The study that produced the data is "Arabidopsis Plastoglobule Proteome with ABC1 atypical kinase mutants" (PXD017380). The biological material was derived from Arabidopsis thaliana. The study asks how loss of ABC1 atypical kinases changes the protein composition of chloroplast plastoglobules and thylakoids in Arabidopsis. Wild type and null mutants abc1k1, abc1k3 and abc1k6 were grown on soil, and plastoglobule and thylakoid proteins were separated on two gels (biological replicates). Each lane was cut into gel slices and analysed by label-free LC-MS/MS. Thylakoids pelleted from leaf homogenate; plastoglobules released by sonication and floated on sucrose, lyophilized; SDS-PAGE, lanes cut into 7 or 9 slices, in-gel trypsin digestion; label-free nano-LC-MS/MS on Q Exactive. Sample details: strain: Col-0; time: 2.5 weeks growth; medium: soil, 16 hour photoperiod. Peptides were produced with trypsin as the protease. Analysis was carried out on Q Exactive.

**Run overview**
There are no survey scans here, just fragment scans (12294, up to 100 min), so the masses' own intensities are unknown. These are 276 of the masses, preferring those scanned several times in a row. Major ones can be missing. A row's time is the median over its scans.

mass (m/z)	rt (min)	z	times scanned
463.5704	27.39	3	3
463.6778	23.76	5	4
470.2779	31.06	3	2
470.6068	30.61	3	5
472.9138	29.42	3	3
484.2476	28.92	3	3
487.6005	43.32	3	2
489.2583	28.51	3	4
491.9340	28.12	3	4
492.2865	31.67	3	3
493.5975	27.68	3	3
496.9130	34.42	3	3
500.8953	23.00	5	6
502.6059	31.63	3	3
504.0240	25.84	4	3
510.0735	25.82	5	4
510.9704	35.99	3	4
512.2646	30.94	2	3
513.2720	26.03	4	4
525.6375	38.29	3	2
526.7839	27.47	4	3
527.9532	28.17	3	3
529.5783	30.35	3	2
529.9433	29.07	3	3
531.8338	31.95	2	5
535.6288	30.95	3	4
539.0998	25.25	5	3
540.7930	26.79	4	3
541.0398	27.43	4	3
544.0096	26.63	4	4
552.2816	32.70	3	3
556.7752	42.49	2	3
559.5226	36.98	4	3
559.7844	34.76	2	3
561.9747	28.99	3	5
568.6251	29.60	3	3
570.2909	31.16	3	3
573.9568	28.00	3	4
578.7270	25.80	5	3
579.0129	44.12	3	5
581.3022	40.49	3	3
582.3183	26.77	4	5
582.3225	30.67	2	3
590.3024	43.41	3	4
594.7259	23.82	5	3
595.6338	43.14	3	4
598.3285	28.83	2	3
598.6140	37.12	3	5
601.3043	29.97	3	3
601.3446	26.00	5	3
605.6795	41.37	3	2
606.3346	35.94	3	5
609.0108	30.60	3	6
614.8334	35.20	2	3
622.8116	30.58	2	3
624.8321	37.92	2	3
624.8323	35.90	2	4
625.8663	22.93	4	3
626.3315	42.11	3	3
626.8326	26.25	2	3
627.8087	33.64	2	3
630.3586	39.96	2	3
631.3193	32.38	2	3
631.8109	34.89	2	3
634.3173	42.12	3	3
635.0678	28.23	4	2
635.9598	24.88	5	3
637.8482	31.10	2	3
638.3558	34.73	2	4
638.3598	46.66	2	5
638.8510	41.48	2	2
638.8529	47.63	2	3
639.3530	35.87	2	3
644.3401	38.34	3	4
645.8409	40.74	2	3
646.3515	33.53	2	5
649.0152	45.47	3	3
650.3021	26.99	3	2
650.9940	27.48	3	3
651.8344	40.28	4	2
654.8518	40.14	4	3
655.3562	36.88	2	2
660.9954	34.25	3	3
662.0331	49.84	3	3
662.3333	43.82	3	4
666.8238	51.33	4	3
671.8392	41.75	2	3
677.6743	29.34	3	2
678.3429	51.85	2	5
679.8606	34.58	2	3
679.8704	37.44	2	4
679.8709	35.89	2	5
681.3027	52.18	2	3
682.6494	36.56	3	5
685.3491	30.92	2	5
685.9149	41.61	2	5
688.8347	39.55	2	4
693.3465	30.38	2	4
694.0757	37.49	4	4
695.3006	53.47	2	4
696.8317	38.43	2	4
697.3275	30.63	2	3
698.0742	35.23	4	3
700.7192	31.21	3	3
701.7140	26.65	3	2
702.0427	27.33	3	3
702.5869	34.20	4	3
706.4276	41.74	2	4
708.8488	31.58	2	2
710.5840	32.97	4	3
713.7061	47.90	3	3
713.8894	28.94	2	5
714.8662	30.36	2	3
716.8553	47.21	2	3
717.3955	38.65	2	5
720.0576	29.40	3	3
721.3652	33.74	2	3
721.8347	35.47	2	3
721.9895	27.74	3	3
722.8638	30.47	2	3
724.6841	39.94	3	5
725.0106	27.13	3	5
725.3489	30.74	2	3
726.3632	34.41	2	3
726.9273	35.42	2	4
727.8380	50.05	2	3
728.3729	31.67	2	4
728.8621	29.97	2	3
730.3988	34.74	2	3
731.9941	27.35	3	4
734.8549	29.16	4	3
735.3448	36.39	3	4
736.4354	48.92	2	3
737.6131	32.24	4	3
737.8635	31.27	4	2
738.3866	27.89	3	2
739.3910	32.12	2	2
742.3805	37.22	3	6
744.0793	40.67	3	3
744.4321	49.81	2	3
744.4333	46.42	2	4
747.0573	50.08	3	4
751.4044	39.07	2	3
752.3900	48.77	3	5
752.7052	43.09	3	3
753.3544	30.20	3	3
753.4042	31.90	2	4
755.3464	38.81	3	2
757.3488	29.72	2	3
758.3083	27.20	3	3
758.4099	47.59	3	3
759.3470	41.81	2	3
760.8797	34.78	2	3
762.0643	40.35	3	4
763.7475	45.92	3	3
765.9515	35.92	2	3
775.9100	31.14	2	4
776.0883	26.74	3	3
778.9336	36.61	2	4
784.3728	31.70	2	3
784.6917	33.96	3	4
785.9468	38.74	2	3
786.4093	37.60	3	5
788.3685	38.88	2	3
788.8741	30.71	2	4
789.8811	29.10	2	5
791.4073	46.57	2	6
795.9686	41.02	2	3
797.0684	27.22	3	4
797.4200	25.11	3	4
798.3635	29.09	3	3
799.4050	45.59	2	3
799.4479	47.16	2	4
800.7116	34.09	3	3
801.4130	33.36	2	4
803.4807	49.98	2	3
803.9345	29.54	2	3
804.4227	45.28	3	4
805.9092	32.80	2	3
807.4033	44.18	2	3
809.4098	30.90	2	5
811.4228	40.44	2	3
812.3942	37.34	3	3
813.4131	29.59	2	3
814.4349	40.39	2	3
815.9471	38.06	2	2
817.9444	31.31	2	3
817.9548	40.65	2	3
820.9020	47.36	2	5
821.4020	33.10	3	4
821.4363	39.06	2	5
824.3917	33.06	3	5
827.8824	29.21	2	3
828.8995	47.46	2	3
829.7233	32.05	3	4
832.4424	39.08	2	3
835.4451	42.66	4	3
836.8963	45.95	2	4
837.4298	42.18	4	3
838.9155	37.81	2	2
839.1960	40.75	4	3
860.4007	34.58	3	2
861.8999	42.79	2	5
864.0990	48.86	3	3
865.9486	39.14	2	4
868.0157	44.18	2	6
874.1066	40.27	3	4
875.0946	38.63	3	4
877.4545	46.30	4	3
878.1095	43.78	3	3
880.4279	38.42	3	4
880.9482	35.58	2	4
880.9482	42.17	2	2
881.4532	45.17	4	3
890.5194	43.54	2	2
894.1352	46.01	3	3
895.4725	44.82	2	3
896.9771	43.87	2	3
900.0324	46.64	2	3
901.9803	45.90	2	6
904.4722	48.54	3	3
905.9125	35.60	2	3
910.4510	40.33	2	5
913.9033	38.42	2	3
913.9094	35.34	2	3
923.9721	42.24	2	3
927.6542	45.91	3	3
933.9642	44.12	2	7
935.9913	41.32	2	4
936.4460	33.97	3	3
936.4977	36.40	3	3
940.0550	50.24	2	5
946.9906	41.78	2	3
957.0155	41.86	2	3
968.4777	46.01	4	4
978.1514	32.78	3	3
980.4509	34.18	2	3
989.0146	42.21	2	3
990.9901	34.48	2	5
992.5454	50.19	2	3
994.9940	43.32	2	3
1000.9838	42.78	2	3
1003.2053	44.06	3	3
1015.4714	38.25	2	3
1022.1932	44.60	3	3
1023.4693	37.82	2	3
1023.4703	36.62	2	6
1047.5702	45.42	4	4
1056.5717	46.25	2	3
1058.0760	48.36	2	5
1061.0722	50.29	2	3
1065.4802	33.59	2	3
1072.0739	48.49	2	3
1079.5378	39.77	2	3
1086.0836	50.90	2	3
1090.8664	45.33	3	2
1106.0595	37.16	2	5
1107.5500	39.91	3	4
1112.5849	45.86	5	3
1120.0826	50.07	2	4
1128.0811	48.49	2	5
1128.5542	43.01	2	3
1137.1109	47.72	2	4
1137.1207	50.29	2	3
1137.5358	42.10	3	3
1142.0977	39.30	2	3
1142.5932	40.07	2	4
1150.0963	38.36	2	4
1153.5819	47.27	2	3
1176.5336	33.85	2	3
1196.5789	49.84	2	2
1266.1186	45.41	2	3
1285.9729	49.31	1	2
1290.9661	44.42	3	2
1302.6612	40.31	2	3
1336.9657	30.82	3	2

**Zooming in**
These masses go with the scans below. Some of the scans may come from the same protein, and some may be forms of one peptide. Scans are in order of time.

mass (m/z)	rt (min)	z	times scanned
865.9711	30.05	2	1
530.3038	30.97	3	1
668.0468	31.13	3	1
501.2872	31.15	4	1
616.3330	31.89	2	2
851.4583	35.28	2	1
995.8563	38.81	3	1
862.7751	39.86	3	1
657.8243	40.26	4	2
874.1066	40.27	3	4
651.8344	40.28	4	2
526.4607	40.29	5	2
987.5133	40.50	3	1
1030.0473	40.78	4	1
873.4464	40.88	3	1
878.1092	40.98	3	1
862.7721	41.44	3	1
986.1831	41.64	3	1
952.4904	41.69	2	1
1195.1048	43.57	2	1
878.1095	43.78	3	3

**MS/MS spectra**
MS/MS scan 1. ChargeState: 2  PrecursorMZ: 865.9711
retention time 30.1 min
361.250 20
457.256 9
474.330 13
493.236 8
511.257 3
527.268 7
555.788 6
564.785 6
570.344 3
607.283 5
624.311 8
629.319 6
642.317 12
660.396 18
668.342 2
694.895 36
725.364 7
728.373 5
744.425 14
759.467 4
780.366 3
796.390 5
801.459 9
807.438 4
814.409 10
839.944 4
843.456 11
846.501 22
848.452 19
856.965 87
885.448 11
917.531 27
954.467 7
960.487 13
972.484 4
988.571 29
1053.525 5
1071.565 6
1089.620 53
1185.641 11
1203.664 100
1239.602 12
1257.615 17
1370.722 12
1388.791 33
Interpreted peaks: y3 = 361.250, y4 = 474.330, b4-NH3 = 511.257, b10-H2O++ = 527.268, b11-H2O++ = 555.788, b11++ = 564.785, b5-H2O = 624.311, b12++ = 629.319, b5 = 642.317, y6 = 660.396, y13++ = 694.895, b6-H2O = 725.364, y14++ = 744.425, y7 = 759.467, b7-H2O = 796.390, y15++ = 801.459, b7 = 814.409, y8 = 846.501, precursor-H2O++ = 856.965, b8 = 885.448, y9 = 917.531, b9-H2O = 954.467, b9 = 972.484, y10 = 988.571, b10-H2O = 1053.525, b10 = 1071.565, y11 = 1089.620, y12-H2O = 1185.641, y12 = 1203.664, b12-H2O = 1239.602, b12 = 1257.615, b13 = 1370.722, y13 = 1388.791
Ranked matches:
  ENVK(+57.02)NTAASVGEITLK | 0.75
From: Oxygen-evolving enhancer protein 1-1, chloroplastic (PSBO1, P23321) (or a close relative), if the peptide is right

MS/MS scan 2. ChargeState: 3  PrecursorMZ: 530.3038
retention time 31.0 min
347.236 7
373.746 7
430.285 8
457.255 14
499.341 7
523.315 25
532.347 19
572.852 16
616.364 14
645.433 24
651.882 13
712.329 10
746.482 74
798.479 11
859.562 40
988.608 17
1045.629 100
Interpreted peaks: y3 = 347.236, y6++ = 373.746, y7++ = 430.285, y9++ = 523.315, y4 = 532.347, y10++ = 572.852, y11++ = 616.364, y5 = 645.433, y12++ = 651.882, b8-H2O = 712.329, y6 = 746.482, y7 = 859.562, y8 = 988.608, y9 = 1045.629
Ranked matches:
  NTAASVGEITLK(+57.02)VTK | 0.85
From: Oxygen-evolving enhancer protein 1-1, chloroplastic (PSBO1, P23321)

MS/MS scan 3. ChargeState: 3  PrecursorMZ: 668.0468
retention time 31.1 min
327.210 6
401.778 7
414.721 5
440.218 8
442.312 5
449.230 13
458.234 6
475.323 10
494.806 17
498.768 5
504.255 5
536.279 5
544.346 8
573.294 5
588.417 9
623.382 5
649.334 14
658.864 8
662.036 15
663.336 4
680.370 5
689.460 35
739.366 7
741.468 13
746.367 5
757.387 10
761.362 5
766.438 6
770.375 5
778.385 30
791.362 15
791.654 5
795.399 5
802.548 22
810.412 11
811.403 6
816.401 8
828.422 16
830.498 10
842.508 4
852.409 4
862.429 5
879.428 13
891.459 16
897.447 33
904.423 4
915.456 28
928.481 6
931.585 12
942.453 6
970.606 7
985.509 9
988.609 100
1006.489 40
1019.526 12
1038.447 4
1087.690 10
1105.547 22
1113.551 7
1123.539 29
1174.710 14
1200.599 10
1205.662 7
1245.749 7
Interpreted peaks: y7++ = 401.778, b8++ = 414.721, b9-H2O++ = 449.230, b9++ = 458.234, y4 = 475.323, y9++ = 494.806, b10-H2O++ = 498.768, b11++ = 536.279, y10++ = 544.346, y5 = 588.417, y12++ = 623.382, precursor-H2O+++ = 662.036, y6 = 689.460, b7-H2O = 739.366, b7 = 757.387, y15++ = 766.438, y7 = 802.548, b8-H2O = 810.412, b8-NH3 = 811.403, b8 = 828.422, y16++ = 830.498, b9-H2O = 897.447, b9 = 915.456, y8 = 931.585, y9-H2O = 970.606, y9 = 988.609, y10 = 1087.690, y11 = 1174.710, b12 = 1200.599, y12 = 1245.749
Ranked matches:
  ENVKNTAASVGEITLKVTK | 0.99
From: Oxygen-evolving enhancer protein 1-1, chloroplastic (PSBO1, P23321)

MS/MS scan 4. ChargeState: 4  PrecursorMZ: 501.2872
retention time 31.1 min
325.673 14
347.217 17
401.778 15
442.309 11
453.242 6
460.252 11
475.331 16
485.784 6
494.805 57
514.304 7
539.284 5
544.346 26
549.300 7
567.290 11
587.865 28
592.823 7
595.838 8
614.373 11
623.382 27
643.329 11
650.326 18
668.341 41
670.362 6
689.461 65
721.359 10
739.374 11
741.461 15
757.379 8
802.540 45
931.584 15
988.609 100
Same neutral mass as scan 3, in a different charge state and at about the same time. The peaks in common include scan 3's y6, y7, y7++, y8, y9, y9++, y10++ and y12++.
Interpreted peaks: y7++ = 401.778, TLKV internal = 442.309, b4-H2O = 453.242, y4 = 475.331, y9++ = 494.805, y10++ = 544.346, b5-H2O = 567.290, y11++ = 587.865, y12-H2O++ = 614.373, y12++ = 623.382, b6-H2O = 668.341, y6 = 689.461, b7-H2O = 739.374, b7 = 757.379, y7 = 802.540, y8 = 931.584, y9 = 988.609
Ranked matches:
  ENVKNTAASVGEITLKVTK | 0.90
From: Oxygen-evolving enhancer protein 1-1, chloroplastic (PSBO1, P23321)

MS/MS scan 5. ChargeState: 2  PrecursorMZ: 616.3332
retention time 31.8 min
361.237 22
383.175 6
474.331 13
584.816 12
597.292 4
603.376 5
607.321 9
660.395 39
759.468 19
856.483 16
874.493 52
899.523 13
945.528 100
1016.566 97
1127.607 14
Interpreted peaks: y4 = 474.331, y5 = 603.376, precursor-H2O++ = 607.321, y6 = 660.395, y7 = 759.468, y8-H2O = 856.483, y8 = 874.493, y9 = 945.528, y10 = 1016.566
Ranked matches:
  NTAAS(+27.99)VGEITLK | 0.90
From: Oxygen-evolving enhancer protein 1-1, chloroplastic (PSBO1, P23321) (or a close relative)

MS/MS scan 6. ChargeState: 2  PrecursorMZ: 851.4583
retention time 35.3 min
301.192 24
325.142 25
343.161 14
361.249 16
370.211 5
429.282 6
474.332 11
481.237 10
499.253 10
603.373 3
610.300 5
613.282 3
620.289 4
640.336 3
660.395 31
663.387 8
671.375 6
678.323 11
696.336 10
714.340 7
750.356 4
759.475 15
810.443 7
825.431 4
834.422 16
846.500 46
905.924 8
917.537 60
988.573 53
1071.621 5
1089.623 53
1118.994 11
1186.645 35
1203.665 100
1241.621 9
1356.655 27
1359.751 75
Against scan 5, this peptide measures about 470.25 Da heavier. The peaks in common include scan 5's y4, y5, y6 and y7.
Interpreted peaks: b3 = 343.161, y3 = 361.249, NVK(+27.99) internal = 370.211, y4 = 474.332, b4-H2O = 481.237, b4 = 499.253, y5 = 603.373, y6 = 660.395, y13-H2O++ = 671.375, b6-H2O = 696.336, b6 = 714.340, y7 = 759.475, y8 = 846.500, y9 = 917.537, y10 = 988.573, y11-H2O = 1071.621, y11 = 1089.623, y12-NH3 = 1186.645, y12 = 1203.665, y13 = 1359.751
Ranked matches:
  ENVK(+27.99)NTAASVGEITLK | 0.90
From: Oxygen-evolving enhancer protein 1-1, chloroplastic (PSBO1, P23321) (or a close relative)

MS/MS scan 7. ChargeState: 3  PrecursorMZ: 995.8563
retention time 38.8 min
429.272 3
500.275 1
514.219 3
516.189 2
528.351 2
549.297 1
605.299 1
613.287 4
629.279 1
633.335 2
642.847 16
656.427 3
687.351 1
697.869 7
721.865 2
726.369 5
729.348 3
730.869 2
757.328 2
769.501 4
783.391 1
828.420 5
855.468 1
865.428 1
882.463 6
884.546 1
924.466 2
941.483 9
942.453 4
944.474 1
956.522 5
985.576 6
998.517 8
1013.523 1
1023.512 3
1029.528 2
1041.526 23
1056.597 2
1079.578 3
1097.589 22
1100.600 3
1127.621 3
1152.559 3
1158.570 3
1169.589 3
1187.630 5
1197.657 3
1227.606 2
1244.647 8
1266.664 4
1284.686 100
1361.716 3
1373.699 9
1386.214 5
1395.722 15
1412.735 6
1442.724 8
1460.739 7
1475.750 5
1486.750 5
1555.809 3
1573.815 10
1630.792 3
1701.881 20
Interpreted peaks: PETGE internal = 514.219, y4 = 528.351, b11++ = 549.297, PETGEV internal = 613.287, PSDTDL internal = 629.279, y12++ = 642.847, b13++ = 687.351, y13-H2O++ = 697.869, b14-H2O++ = 721.865, b7 = 729.348, b14++ = 730.869, y7 = 769.501, b8 = 828.420, b9-NH3 = 924.466, b9 = 941.483, y9 = 985.576, b10 = 998.517, y20++ = 1079.578, b11 = 1097.589, y10 = 1100.600, y11 = 1187.630, b12 = 1244.647, y12-H2O = 1266.664, y12 = 1284.686, b13 = 1373.699, y13-NH3 = 1395.722, y13 = 1412.735, b14-H2O = 1442.724, b14 = 1460.739, b15-H2O = 1555.809, b15 = 1573.815, b16 = 1701.881
Ranked matches:
  SKPETGEVIGVFESLQPSDTDLGAK(+57.02)VPK | 0.65
  SKPETGEVIGVFESLQPSDTDLGAKVPK(+57.02) | 0.05
These differ only in where the modification sits.
From: Oxygen-evolving enhancer protein 1-1, chloroplastic (PSBO1, P23321) (or a close relative), if the peptide is right

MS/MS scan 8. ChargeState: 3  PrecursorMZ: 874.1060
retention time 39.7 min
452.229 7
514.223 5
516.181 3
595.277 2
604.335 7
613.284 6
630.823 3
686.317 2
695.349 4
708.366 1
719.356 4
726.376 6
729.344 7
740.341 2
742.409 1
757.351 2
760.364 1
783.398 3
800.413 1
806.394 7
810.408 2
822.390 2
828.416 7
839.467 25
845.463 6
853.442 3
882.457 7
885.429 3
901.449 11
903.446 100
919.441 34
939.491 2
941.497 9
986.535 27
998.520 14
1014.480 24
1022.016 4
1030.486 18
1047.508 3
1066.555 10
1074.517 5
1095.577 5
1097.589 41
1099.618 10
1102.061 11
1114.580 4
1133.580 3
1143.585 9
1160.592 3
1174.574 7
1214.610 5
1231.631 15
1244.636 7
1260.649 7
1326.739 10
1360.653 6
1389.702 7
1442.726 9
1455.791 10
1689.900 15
Interpreted peaks: nothing assigned
Ranked matches: not identified

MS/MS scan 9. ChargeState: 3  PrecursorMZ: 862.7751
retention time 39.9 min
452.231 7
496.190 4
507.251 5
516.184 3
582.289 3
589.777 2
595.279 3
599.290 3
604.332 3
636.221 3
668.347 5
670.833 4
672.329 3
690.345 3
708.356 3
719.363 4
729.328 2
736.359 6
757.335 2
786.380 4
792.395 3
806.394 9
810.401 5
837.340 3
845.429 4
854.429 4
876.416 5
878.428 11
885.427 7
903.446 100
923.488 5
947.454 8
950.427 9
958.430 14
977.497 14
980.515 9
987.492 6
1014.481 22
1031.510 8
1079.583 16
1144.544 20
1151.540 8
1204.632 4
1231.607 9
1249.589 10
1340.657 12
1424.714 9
Interpreted peaks: y9++ = 452.231, b5-H2O = 507.251, b6 = 582.289, y6 = 604.332, y13-NH3++ = 672.329, y7 = 719.363, b8-H2O = 792.395, y8 = 806.394, b8 = 810.401, y9-H2O = 885.427, y9 = 903.446, b9 = 923.488, b10 = 980.515, y10-NH3 = 1014.481, y10 = 1031.510, b11 = 1079.583, y12 = 1231.607, b14-H2O = 1424.714
Ranked matches:
  S(-18.01)KPETGEVIGVFESLQPSDTDLGAK | 0.15
  SKPE(-18.01)TGEVIGVFESLQPSDTDLGAK | 0.10
  SKPET(-18.01)GEVIGVFESLQPSDTDLGAK | 0.10
These differ only in where the modification sits.
From: Oxygen-evolving enhancer protein 1-1, chloroplastic (PSBO1, P23321) (or a close relative), if the peptide is right

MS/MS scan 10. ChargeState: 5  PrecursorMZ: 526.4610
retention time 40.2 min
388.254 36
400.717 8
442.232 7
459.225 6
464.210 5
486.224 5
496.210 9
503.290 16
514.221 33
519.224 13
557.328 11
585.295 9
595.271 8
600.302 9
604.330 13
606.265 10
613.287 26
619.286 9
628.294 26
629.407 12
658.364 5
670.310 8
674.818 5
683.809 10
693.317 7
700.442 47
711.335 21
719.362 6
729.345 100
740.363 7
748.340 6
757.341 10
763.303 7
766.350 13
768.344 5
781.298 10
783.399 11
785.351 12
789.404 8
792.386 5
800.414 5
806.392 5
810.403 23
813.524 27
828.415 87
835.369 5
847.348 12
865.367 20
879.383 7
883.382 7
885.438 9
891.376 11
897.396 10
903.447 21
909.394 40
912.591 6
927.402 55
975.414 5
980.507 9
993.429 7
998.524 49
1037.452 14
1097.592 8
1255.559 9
Interpreted peaks: nothing assigned
Ranked matches: unassigned

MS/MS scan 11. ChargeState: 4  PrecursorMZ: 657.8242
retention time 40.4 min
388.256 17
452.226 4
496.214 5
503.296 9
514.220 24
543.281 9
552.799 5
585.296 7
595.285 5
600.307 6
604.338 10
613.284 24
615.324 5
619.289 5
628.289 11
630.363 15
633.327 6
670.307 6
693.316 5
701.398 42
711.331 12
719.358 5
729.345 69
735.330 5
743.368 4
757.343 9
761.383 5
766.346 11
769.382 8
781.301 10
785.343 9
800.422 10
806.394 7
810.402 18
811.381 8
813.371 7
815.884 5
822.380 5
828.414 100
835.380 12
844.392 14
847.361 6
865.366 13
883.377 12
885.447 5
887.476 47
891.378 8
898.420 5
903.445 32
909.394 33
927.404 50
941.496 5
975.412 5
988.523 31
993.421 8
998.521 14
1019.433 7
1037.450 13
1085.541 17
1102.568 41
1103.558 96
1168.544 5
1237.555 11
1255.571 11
Interpreted peaks: nothing assigned
Ranked matches: unknown

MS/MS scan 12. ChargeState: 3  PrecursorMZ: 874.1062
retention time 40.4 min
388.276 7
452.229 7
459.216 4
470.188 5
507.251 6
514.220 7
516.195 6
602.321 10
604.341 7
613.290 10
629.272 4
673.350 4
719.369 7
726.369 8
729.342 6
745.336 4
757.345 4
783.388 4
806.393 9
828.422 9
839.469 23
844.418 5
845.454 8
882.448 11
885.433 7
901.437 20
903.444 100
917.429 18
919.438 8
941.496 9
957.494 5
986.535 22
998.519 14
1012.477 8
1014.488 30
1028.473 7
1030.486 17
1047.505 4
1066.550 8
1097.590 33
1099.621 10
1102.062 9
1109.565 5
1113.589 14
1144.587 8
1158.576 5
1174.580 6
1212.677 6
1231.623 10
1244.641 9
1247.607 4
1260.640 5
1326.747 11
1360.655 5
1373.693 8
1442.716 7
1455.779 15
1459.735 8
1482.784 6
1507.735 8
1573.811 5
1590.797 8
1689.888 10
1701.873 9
Interpreted peaks: nothing assigned
Ranked matches: no peptide assigned

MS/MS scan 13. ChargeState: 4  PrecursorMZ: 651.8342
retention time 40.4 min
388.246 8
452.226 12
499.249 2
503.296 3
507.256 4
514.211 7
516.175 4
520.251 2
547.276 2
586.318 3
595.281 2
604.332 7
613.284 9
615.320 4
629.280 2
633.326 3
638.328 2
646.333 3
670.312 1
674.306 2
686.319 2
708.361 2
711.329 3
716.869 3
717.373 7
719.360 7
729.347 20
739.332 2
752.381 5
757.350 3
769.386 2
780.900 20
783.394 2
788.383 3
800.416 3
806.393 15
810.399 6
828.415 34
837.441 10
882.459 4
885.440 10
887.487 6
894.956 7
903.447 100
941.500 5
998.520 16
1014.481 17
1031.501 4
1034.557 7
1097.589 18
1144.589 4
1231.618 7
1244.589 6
Interpreted peaks: y9++ = 452.226, y6-H2O = 586.318, y6 = 604.332, PETGEV internal = 613.284, PSDTDL internal = 629.280, b7-H2O = 711.329, y7 = 719.360, b7 = 729.347, y8-H2O = 788.383, a8 = 800.416, y8 = 806.393, b8-H2O = 810.399, b8 = 828.415, y9-H2O = 885.440, y9 = 903.447, b9 = 941.500, b10 = 998.520, y10-NH3 = 1014.481, y10 = 1031.501, b11 = 1097.589, y11 = 1144.589, y12 = 1231.618
Ranked matches:
  SKPETGEVIGVFESLQPSDTDLGAK | 0.99
From: Oxygen-evolving enhancer protein 1-1, chloroplastic (PSBO1, P23321) (or a close relative)

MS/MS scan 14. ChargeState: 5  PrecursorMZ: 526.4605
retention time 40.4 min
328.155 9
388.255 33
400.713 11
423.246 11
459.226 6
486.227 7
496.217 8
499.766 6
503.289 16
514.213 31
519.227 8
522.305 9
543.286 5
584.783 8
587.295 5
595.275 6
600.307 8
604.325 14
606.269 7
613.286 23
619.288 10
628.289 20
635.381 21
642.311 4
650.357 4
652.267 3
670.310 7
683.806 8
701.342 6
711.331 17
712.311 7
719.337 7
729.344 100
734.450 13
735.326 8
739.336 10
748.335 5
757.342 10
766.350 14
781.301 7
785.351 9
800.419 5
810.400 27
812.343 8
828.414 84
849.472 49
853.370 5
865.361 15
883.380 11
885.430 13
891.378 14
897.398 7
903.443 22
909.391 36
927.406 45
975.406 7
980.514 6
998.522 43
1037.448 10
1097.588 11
Compared with scan 13, the neutral mass is about 23.96 Da heavier. Recurring here: that scan's b7, b8, b10, b11 and y6. Moved by the same mass: that scan's y9 to 927.406.
Interpreted peaks: PET internal = 328.155, y4 = 388.255, b10++ = 499.766, y5 = 503.289, y10-H2O++ = 519.227, b5 = 543.286, y11++ = 584.783, y6-NH3 = 587.295, b6 = 600.307, y6 = 604.325, PETGEV internal = 613.286, y12-H2O++ = 619.288, y12++ = 628.289, y13-H2O++ = 683.806, b7-H2O = 711.331, b7-NH3 = 712.311, b7 = 729.344, y14-H2O++ = 757.342, y14++ = 766.350, a8 = 800.419, b8-H2O = 810.400, y8-H2O = 812.343, b8 = 828.414, y9-H2O = 909.391, y9 = 927.406, b10-H2O = 980.514, b10 = 998.522, y10-H2O = 1037.448, b11 = 1097.588
Ranked matches:
  SKPETGEVIGVFESLQPSDTDLGAK and an aluminium ion in place of three protons (+23.958 Da), position not fixed by the fragments | 0.90
From: Oxygen-evolving enhancer protein 1-1, chloroplastic (PSBO1, P23321) (or a close relative)

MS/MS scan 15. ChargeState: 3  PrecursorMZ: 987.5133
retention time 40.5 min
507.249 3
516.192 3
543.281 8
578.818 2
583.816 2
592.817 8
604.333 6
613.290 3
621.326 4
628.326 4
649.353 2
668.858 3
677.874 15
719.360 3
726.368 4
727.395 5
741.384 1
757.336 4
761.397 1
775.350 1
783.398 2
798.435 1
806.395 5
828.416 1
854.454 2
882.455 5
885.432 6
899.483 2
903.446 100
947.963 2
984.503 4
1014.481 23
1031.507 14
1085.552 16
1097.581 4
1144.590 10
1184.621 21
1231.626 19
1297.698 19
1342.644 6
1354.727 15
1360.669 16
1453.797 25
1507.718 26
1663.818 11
Interpreted peaks: y10-H2O++ = 507.249, PSDTD internal = 516.192, b10++ = 543.281, b11-H2O++ = 583.816, b11++ = 592.817, y6 = 604.333, PETGEV internal = 613.290, b12++ = 649.353, b13-H2O++ = 668.858, b13++ = 677.874, y7 = 719.360, b14++ = 727.395, b7 = 798.435, y8 = 806.395, b8-NH3 = 882.455, y9-H2O = 885.432, b8 = 899.483, y9 = 903.446, y10-NH3 = 1014.481, y10 = 1031.507, b10 = 1085.552, y11 = 1144.590, b11 = 1184.621, y12 = 1231.626, b12 = 1297.698, y13-H2O = 1342.644, b13 = 1354.727, y13 = 1360.669, b14 = 1453.797, y14 = 1507.718, y16 = 1663.818
Ranked matches:
  VTK(+27.99)SKPETGEVIGVFESLQPSDTDLGAK | 0.45
  VTKSK(+27.99)PETGEVIGVFESLQPSDTDLGAK | 0.40
These differ only in where the modification sits.
From: Oxygen-evolving enhancer protein 1-1, chloroplastic (PSBO1, P23321)

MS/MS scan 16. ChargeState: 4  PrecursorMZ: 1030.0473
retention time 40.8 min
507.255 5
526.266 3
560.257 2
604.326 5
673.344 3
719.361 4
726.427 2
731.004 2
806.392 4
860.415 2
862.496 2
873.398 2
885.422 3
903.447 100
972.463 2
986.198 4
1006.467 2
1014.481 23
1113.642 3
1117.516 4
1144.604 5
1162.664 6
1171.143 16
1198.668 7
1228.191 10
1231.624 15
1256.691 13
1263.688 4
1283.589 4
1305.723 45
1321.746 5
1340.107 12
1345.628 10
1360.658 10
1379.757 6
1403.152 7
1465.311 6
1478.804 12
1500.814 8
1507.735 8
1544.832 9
Relative to scan 13, this peptide measures about 1512.85 Da heavier. The peaks in common include scan 13's y6, y7, y8, y9, y11 and y12.
Interpreted peaks: y10-H2O++ = 507.255, b6-H2O = 526.266, y6 = 604.326, y7 = 719.361, y8 = 806.392, y9 = 903.447, y10-NH3 = 1014.481, y11 = 1144.604, b23++ = 1171.143, y12 = 1231.624, b26++ = 1305.723, y13 = 1360.658, b29-NH3++ = 1478.804, y14 = 1507.735
Ranked matches:
  NTAASVGEITLKVTKSKPETGEVIGVFESLQPSDTDLGAK | 0.60
From: Oxygen-evolving enhancer protein 1-1, chloroplastic (PSBO1, P23321), if the peptide is right

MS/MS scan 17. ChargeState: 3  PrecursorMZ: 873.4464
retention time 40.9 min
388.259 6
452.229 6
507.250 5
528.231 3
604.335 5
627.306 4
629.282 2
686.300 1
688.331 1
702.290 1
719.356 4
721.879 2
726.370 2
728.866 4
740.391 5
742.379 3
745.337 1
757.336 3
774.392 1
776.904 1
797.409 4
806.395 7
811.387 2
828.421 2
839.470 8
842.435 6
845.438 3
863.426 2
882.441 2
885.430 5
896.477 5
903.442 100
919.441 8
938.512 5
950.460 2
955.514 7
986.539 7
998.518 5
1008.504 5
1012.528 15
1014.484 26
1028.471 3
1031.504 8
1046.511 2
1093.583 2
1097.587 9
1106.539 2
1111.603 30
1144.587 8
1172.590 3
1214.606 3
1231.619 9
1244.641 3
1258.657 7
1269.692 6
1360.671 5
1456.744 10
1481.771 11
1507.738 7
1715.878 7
Interpreted peaks: y4 = 388.259, y9++ = 452.229, y10-H2O++ = 507.250, PE(+14.02)TGE internal = 528.231, y6 = 604.335, PSDTDL internal = 629.282, y7 = 719.356, b14-H2O++ = 728.866, y8 = 806.395, b8 = 842.435, y9-H2O = 885.430, y9 = 903.442, b9 = 955.514, b10 = 1012.528, y10-NH3 = 1014.484, y10 = 1031.504, b11-H2O = 1093.583, b11 = 1111.603, y11 = 1144.587, b22++ = 1172.590, y12-NH3 = 1214.606, y12 = 1231.619, b12 = 1258.657, y13 = 1360.671, b14-H2O = 1456.744, y14 = 1507.738, b16 = 1715.878
Ranked matches:
  SKPE(+14.02)TGEVIGVFESLQPSDTDLGAK | 0.35
  SKPETGE(+14.02)VIGVFESLQPSDTDLGAK | 0.30
  SK(+14.02)PETGEVIGVFESLQPSDTDLGAK | 0.20
These differ only in where the modification sits.
From: Oxygen-evolving enhancer protein 1-1, chloroplastic (PSBO1, P23321) (or a close relative)

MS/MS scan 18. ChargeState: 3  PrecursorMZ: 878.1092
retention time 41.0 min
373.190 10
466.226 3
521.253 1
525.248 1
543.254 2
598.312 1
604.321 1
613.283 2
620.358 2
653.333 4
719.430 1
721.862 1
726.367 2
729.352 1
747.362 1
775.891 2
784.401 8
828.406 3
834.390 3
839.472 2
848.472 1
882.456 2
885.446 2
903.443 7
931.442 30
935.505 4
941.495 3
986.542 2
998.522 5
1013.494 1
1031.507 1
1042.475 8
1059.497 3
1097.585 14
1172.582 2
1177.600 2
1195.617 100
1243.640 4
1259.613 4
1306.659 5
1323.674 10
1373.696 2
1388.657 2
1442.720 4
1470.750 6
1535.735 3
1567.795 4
Interpreted peaks: y9++ = 466.226, y10-H2O++ = 521.253, y6 = 604.321, PETGEV internal = 613.283, b14-H2O++ = 721.862, b7 = 729.352, b8 = 828.406, y8 = 834.390, y9 = 931.442, b9 = 941.495, b10 = 998.522, y10-NH3 = 1042.475, y10 = 1059.497, b11 = 1097.585, y11 = 1172.582, y12 = 1259.613, b13 = 1373.696, y13 = 1388.657, b14-H2O = 1442.720, y14 = 1535.735
Ranked matches:
  SKPETGEVIGVFESLQPS(+27.99)DTDLGAK | 0.50
  SKPETGEVIGVFESLQPSDT(+27.99)DLGAK | 0.30
These differ only in where the modification sits.
From: Oxygen-evolving enhancer protein 1-1, chloroplastic (PSBO1, P23321) (or a close relative), if the peptide is right

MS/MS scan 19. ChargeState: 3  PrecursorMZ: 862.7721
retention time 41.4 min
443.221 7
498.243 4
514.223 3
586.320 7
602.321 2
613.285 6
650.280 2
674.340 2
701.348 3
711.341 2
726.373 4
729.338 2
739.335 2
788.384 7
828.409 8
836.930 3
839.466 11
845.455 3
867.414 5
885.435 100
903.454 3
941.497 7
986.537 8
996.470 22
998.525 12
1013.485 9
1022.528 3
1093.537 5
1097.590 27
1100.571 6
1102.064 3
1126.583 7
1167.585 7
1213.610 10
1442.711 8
Compared with scan 13, the neutral mass is about 18.01 Da lighter. Shared peaks include that scan's b7, b8, b9, b10 and b11. Shifted by that mass, divided by the ion's charge: scan 13's y6 to 586.320, y7 to 701.348, y8 to 788.384, y9 to 885.435, y9++ to 443.221.
Interpreted peaks: y9++ = 443.221, y10-H2O++ = 498.243, y6 = 586.320, PETGEV internal = 613.285, y7 = 701.348, b7-H2O = 711.341, b7 = 729.338, y8 = 788.384, b8 = 828.409, y9-H2O = 867.414, y9 = 885.435, b9 = 941.497, y10-NH3 = 996.470, b10 = 998.525, y10 = 1013.485, y20++ = 1022.528, b11 = 1097.590, y11 = 1126.583, y12 = 1213.610, b14-H2O = 1442.711
Ranked matches:
  SKPETGEVIGVFESLQPSDTD(-18.01)LGAK | 0.65
  SKPETGEVIGVFESLQPSDT(-18.01)DLGAK | 0.15
  SKPETGEVIGVFESLQPSD(-18.01)TDLGAK | 0.10
These differ only in where the modification sits.
From: Oxygen-evolving enhancer protein 1-1, chloroplastic (PSBO1, P23321) (or a close relative)

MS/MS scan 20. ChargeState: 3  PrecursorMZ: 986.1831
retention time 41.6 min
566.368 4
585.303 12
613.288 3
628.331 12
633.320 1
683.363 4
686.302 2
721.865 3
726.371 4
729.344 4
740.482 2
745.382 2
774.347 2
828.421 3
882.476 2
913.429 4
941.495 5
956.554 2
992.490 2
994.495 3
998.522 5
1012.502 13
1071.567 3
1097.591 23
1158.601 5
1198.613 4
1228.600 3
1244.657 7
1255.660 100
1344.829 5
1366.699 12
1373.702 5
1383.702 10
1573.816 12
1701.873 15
Interpreted peaks: PETGEV internal = 613.288, y12++ = 628.331, y13-H2O++ = 683.363, b14-H2O++ = 721.865, b7 = 729.344, b8 = 828.421, b9 = 941.495, y9 = 956.554, b19-NH3++ = 992.490, b10 = 998.522, y10 = 1071.567, b11 = 1097.591, y11 = 1158.601, y23-H2O++ = 1198.613, b12 = 1244.657, y12 = 1255.660, y13-NH3 = 1366.699, b13 = 1373.702, y13 = 1383.702, b15 = 1573.816, b16 = 1701.873
Ranked matches:
  SKPETGEVIGVFESLQPSDTDLGAK(+27.99)VPK | 0.40
From: Oxygen-evolving enhancer protein 1-1, chloroplastic (PSBO1, P23321) (or a close relative), if the peptide is right

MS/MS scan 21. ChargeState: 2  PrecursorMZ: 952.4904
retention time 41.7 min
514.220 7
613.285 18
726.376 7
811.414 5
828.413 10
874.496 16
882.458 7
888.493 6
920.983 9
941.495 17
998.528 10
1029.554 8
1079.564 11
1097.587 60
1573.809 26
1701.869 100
Compared with scan 13, the neutral mass is about 700.34 Da lighter. The peaks in common include scan 13's b8, b9, b10 and b11.
Interpreted peaks: PETGEV internal = 613.285, b8 = 828.413, b9 = 941.495, b10 = 998.528, b11-H2O = 1079.564, b11 = 1097.587, b15 = 1573.809, b16 = 1701.869
Ranked matches:
  SKPETGEVIGVFESLQPS | 0.90
From: Oxygen-evolving enhancer protein 1-1, chloroplastic (PSBO1, P23321) (or a close relative)

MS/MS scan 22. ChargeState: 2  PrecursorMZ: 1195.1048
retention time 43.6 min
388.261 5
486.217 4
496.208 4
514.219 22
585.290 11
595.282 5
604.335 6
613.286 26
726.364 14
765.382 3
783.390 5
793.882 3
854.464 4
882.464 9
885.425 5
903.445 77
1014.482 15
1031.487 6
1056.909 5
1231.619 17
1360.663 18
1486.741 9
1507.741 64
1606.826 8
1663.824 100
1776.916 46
Relative to scan 13, this peptide measures about 215.11 Da lighter. Recurring here: that scan's y6, y9, y10 and y12. Shifted by that mass: scan 13's b10 to 783.390 (b8 here), b11 to 882.464 (b9 here).
Interpreted peaks: y4 = 388.261, b5-H2O = 496.208, b5 = 514.219, a6 = 585.290, b6-H2O = 595.282, y6 = 604.335, b6 = 613.286, b7 = 726.364, b8-H2O = 765.382, b8 = 783.390, a9 = 854.464, b9 = 882.464, y9-H2O = 885.425, y9 = 903.445, y10-NH3 = 1014.482, y10 = 1031.487, y12 = 1231.619, y13 = 1360.663, b14 = 1486.741, y14 = 1507.741, y15 = 1606.826, y16 = 1663.824, y17 = 1776.916
Ranked matches:
  PETGEVIGVFESLQPSDTDLGAK | 0.90
From: Oxygen-evolving enhancer protein 1-1, chloroplastic (PSBO1, P23321) (or a close relative)

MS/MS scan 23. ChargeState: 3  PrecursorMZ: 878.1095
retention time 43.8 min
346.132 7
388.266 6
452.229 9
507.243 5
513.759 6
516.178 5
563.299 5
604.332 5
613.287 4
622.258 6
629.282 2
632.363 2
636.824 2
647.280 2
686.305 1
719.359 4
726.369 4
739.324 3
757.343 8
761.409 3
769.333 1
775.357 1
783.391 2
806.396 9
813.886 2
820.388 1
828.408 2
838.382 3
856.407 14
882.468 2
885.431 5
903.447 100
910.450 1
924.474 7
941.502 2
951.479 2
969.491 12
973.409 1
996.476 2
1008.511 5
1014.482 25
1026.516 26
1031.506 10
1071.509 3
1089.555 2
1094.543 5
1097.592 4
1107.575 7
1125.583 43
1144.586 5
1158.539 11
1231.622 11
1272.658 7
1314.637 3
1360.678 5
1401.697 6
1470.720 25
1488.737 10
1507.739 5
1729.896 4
Interpreted peaks: y9++ = 452.229, y10-H2O++ = 507.243, b10++ = 513.759, b11++ = 563.299, y6 = 604.332, PETGEV internal = 613.287, PSDTDL internal = 629.282, b12++ = 636.824, y7 = 719.359, b7-H2O = 739.324, b7 = 757.343, y8 = 806.396, b8-H2O = 838.382, b8 = 856.407, y9-H2O = 885.431, y9 = 903.447, a9 = 941.502, b9-H2O = 951.479, b9 = 969.491, b10-H2O = 1008.511, y10-NH3 = 1014.482, b10 = 1026.516, y10 = 1031.506, a11 = 1097.592, b11-H2O = 1107.575, b11 = 1125.583, y11 = 1144.586, y12 = 1231.622, b12 = 1272.658, y13 = 1360.678, b13 = 1401.697, b14-H2O = 1470.720, b14 = 1488.737, y14 = 1507.739, b16 = 1729.896
Ranked matches:
  S(+27.99)KPETGEVIGVFESLQPSDTDLGAK | 0.35
  (+27.99)-SKPETGEVIGVFESLQPSDTDLGAK | 0.25
  SKPET(+27.99)GEVIGVFESLQPSDTDLGAK | 0.20
These differ only in where the modification sits.
From: Oxygen-evolving enhancer protein 1-1, chloroplastic (PSBO1, P23321) (or a close relative)

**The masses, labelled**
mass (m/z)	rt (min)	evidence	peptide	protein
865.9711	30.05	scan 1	ENVK(+57.02)NTAASVGEITLK (uncertain)	PSBO1 (or a close relative), if the peptide is right
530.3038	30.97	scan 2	NTAASVGEITLK(+57.02)VTK	PSBO1
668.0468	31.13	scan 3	ENVKNTAASVGEITLKVTK	PSBO1
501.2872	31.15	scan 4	ENVKNTAASVGEITLKVTK	PSBO1
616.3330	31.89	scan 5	NTAAS(+27.99)VGEITLK	PSBO1 (or a close relative)
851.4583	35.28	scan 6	ENVK(+27.99)NTAASVGEITLK	PSBO1 (or a close relative)
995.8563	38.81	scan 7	SKPETGEVIGVFESLQPSDTDLGAK(+57.02)VPK (uncertain)	PSBO1 (or a close relative), if the peptide is right
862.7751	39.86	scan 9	S(-18.01)KPETGEVIGVFESLQPSDTDLGAK (only a guess)	PSBO1 (or a close relative), if the peptide is right
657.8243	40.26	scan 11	unknown	-
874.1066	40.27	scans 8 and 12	unknown	-
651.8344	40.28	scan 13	SKPETGEVIGVFESLQPSDTDLGAK	PSBO1 (or a close relative)
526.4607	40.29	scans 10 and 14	SKPETGEVIGVFESLQPSDTDLGAK and an aluminium ion in place of three protons (+23.958 Da), position not fixed by the fragments	PSBO1 (or a close relative)
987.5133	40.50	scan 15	VTK(+27.99)SKPETGEVIGVFESLQPSDTDLGAK (site uncertain)	PSBO1
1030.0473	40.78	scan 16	NTAASVGEITLKVTKSKPETGEVIGVFESLQPSDTDLGAK (uncertain)	PSBO1, if the peptide is right
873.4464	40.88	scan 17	SKPE(+14.02)TGEVIGVFESLQPSDTDLGAK (site uncertain)	PSBO1 (or a close relative)
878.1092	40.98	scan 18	SKPETGEVIGVFESLQPS(+27.99)DTDLGAK (only a guess)	PSBO1 (or a close relative), if the peptide is right
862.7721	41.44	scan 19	SKPETGEVIGVFESLQPSDTD(-18.01)LGAK (site uncertain)	PSBO1 (or a close relative)
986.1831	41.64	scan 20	SKPETGEVIGVFESLQPSDTDLGAK(+27.99)VPK (only a guess)	PSBO1 (or a close relative), if the peptide is right
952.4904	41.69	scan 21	SKPETGEVIGVFESLQPS	PSBO1 (or a close relative)
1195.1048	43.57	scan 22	PETGEVIGVFESLQPSDTDLGAK	PSBO1 (or a close relative)
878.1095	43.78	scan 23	S(+27.99)KPETGEVIGVFESLQPSDTDLGAK (site uncertain)	PSBO1 (or a close relative)

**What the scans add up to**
- Scans 2, 3, 4, 5, 6, 13, 14, 15, 17, 19, 21, 22 and 23: 8 peptides of Oxygen-evolving enhancer protein 1-1, chloroplastic (PSBO1, P23321). These scans cover residues 273-316 of its 332 residues. 5 of the peptides could also come from a close relative. Scans 1, 7, 9, 16, 18 and 20 may belong here too.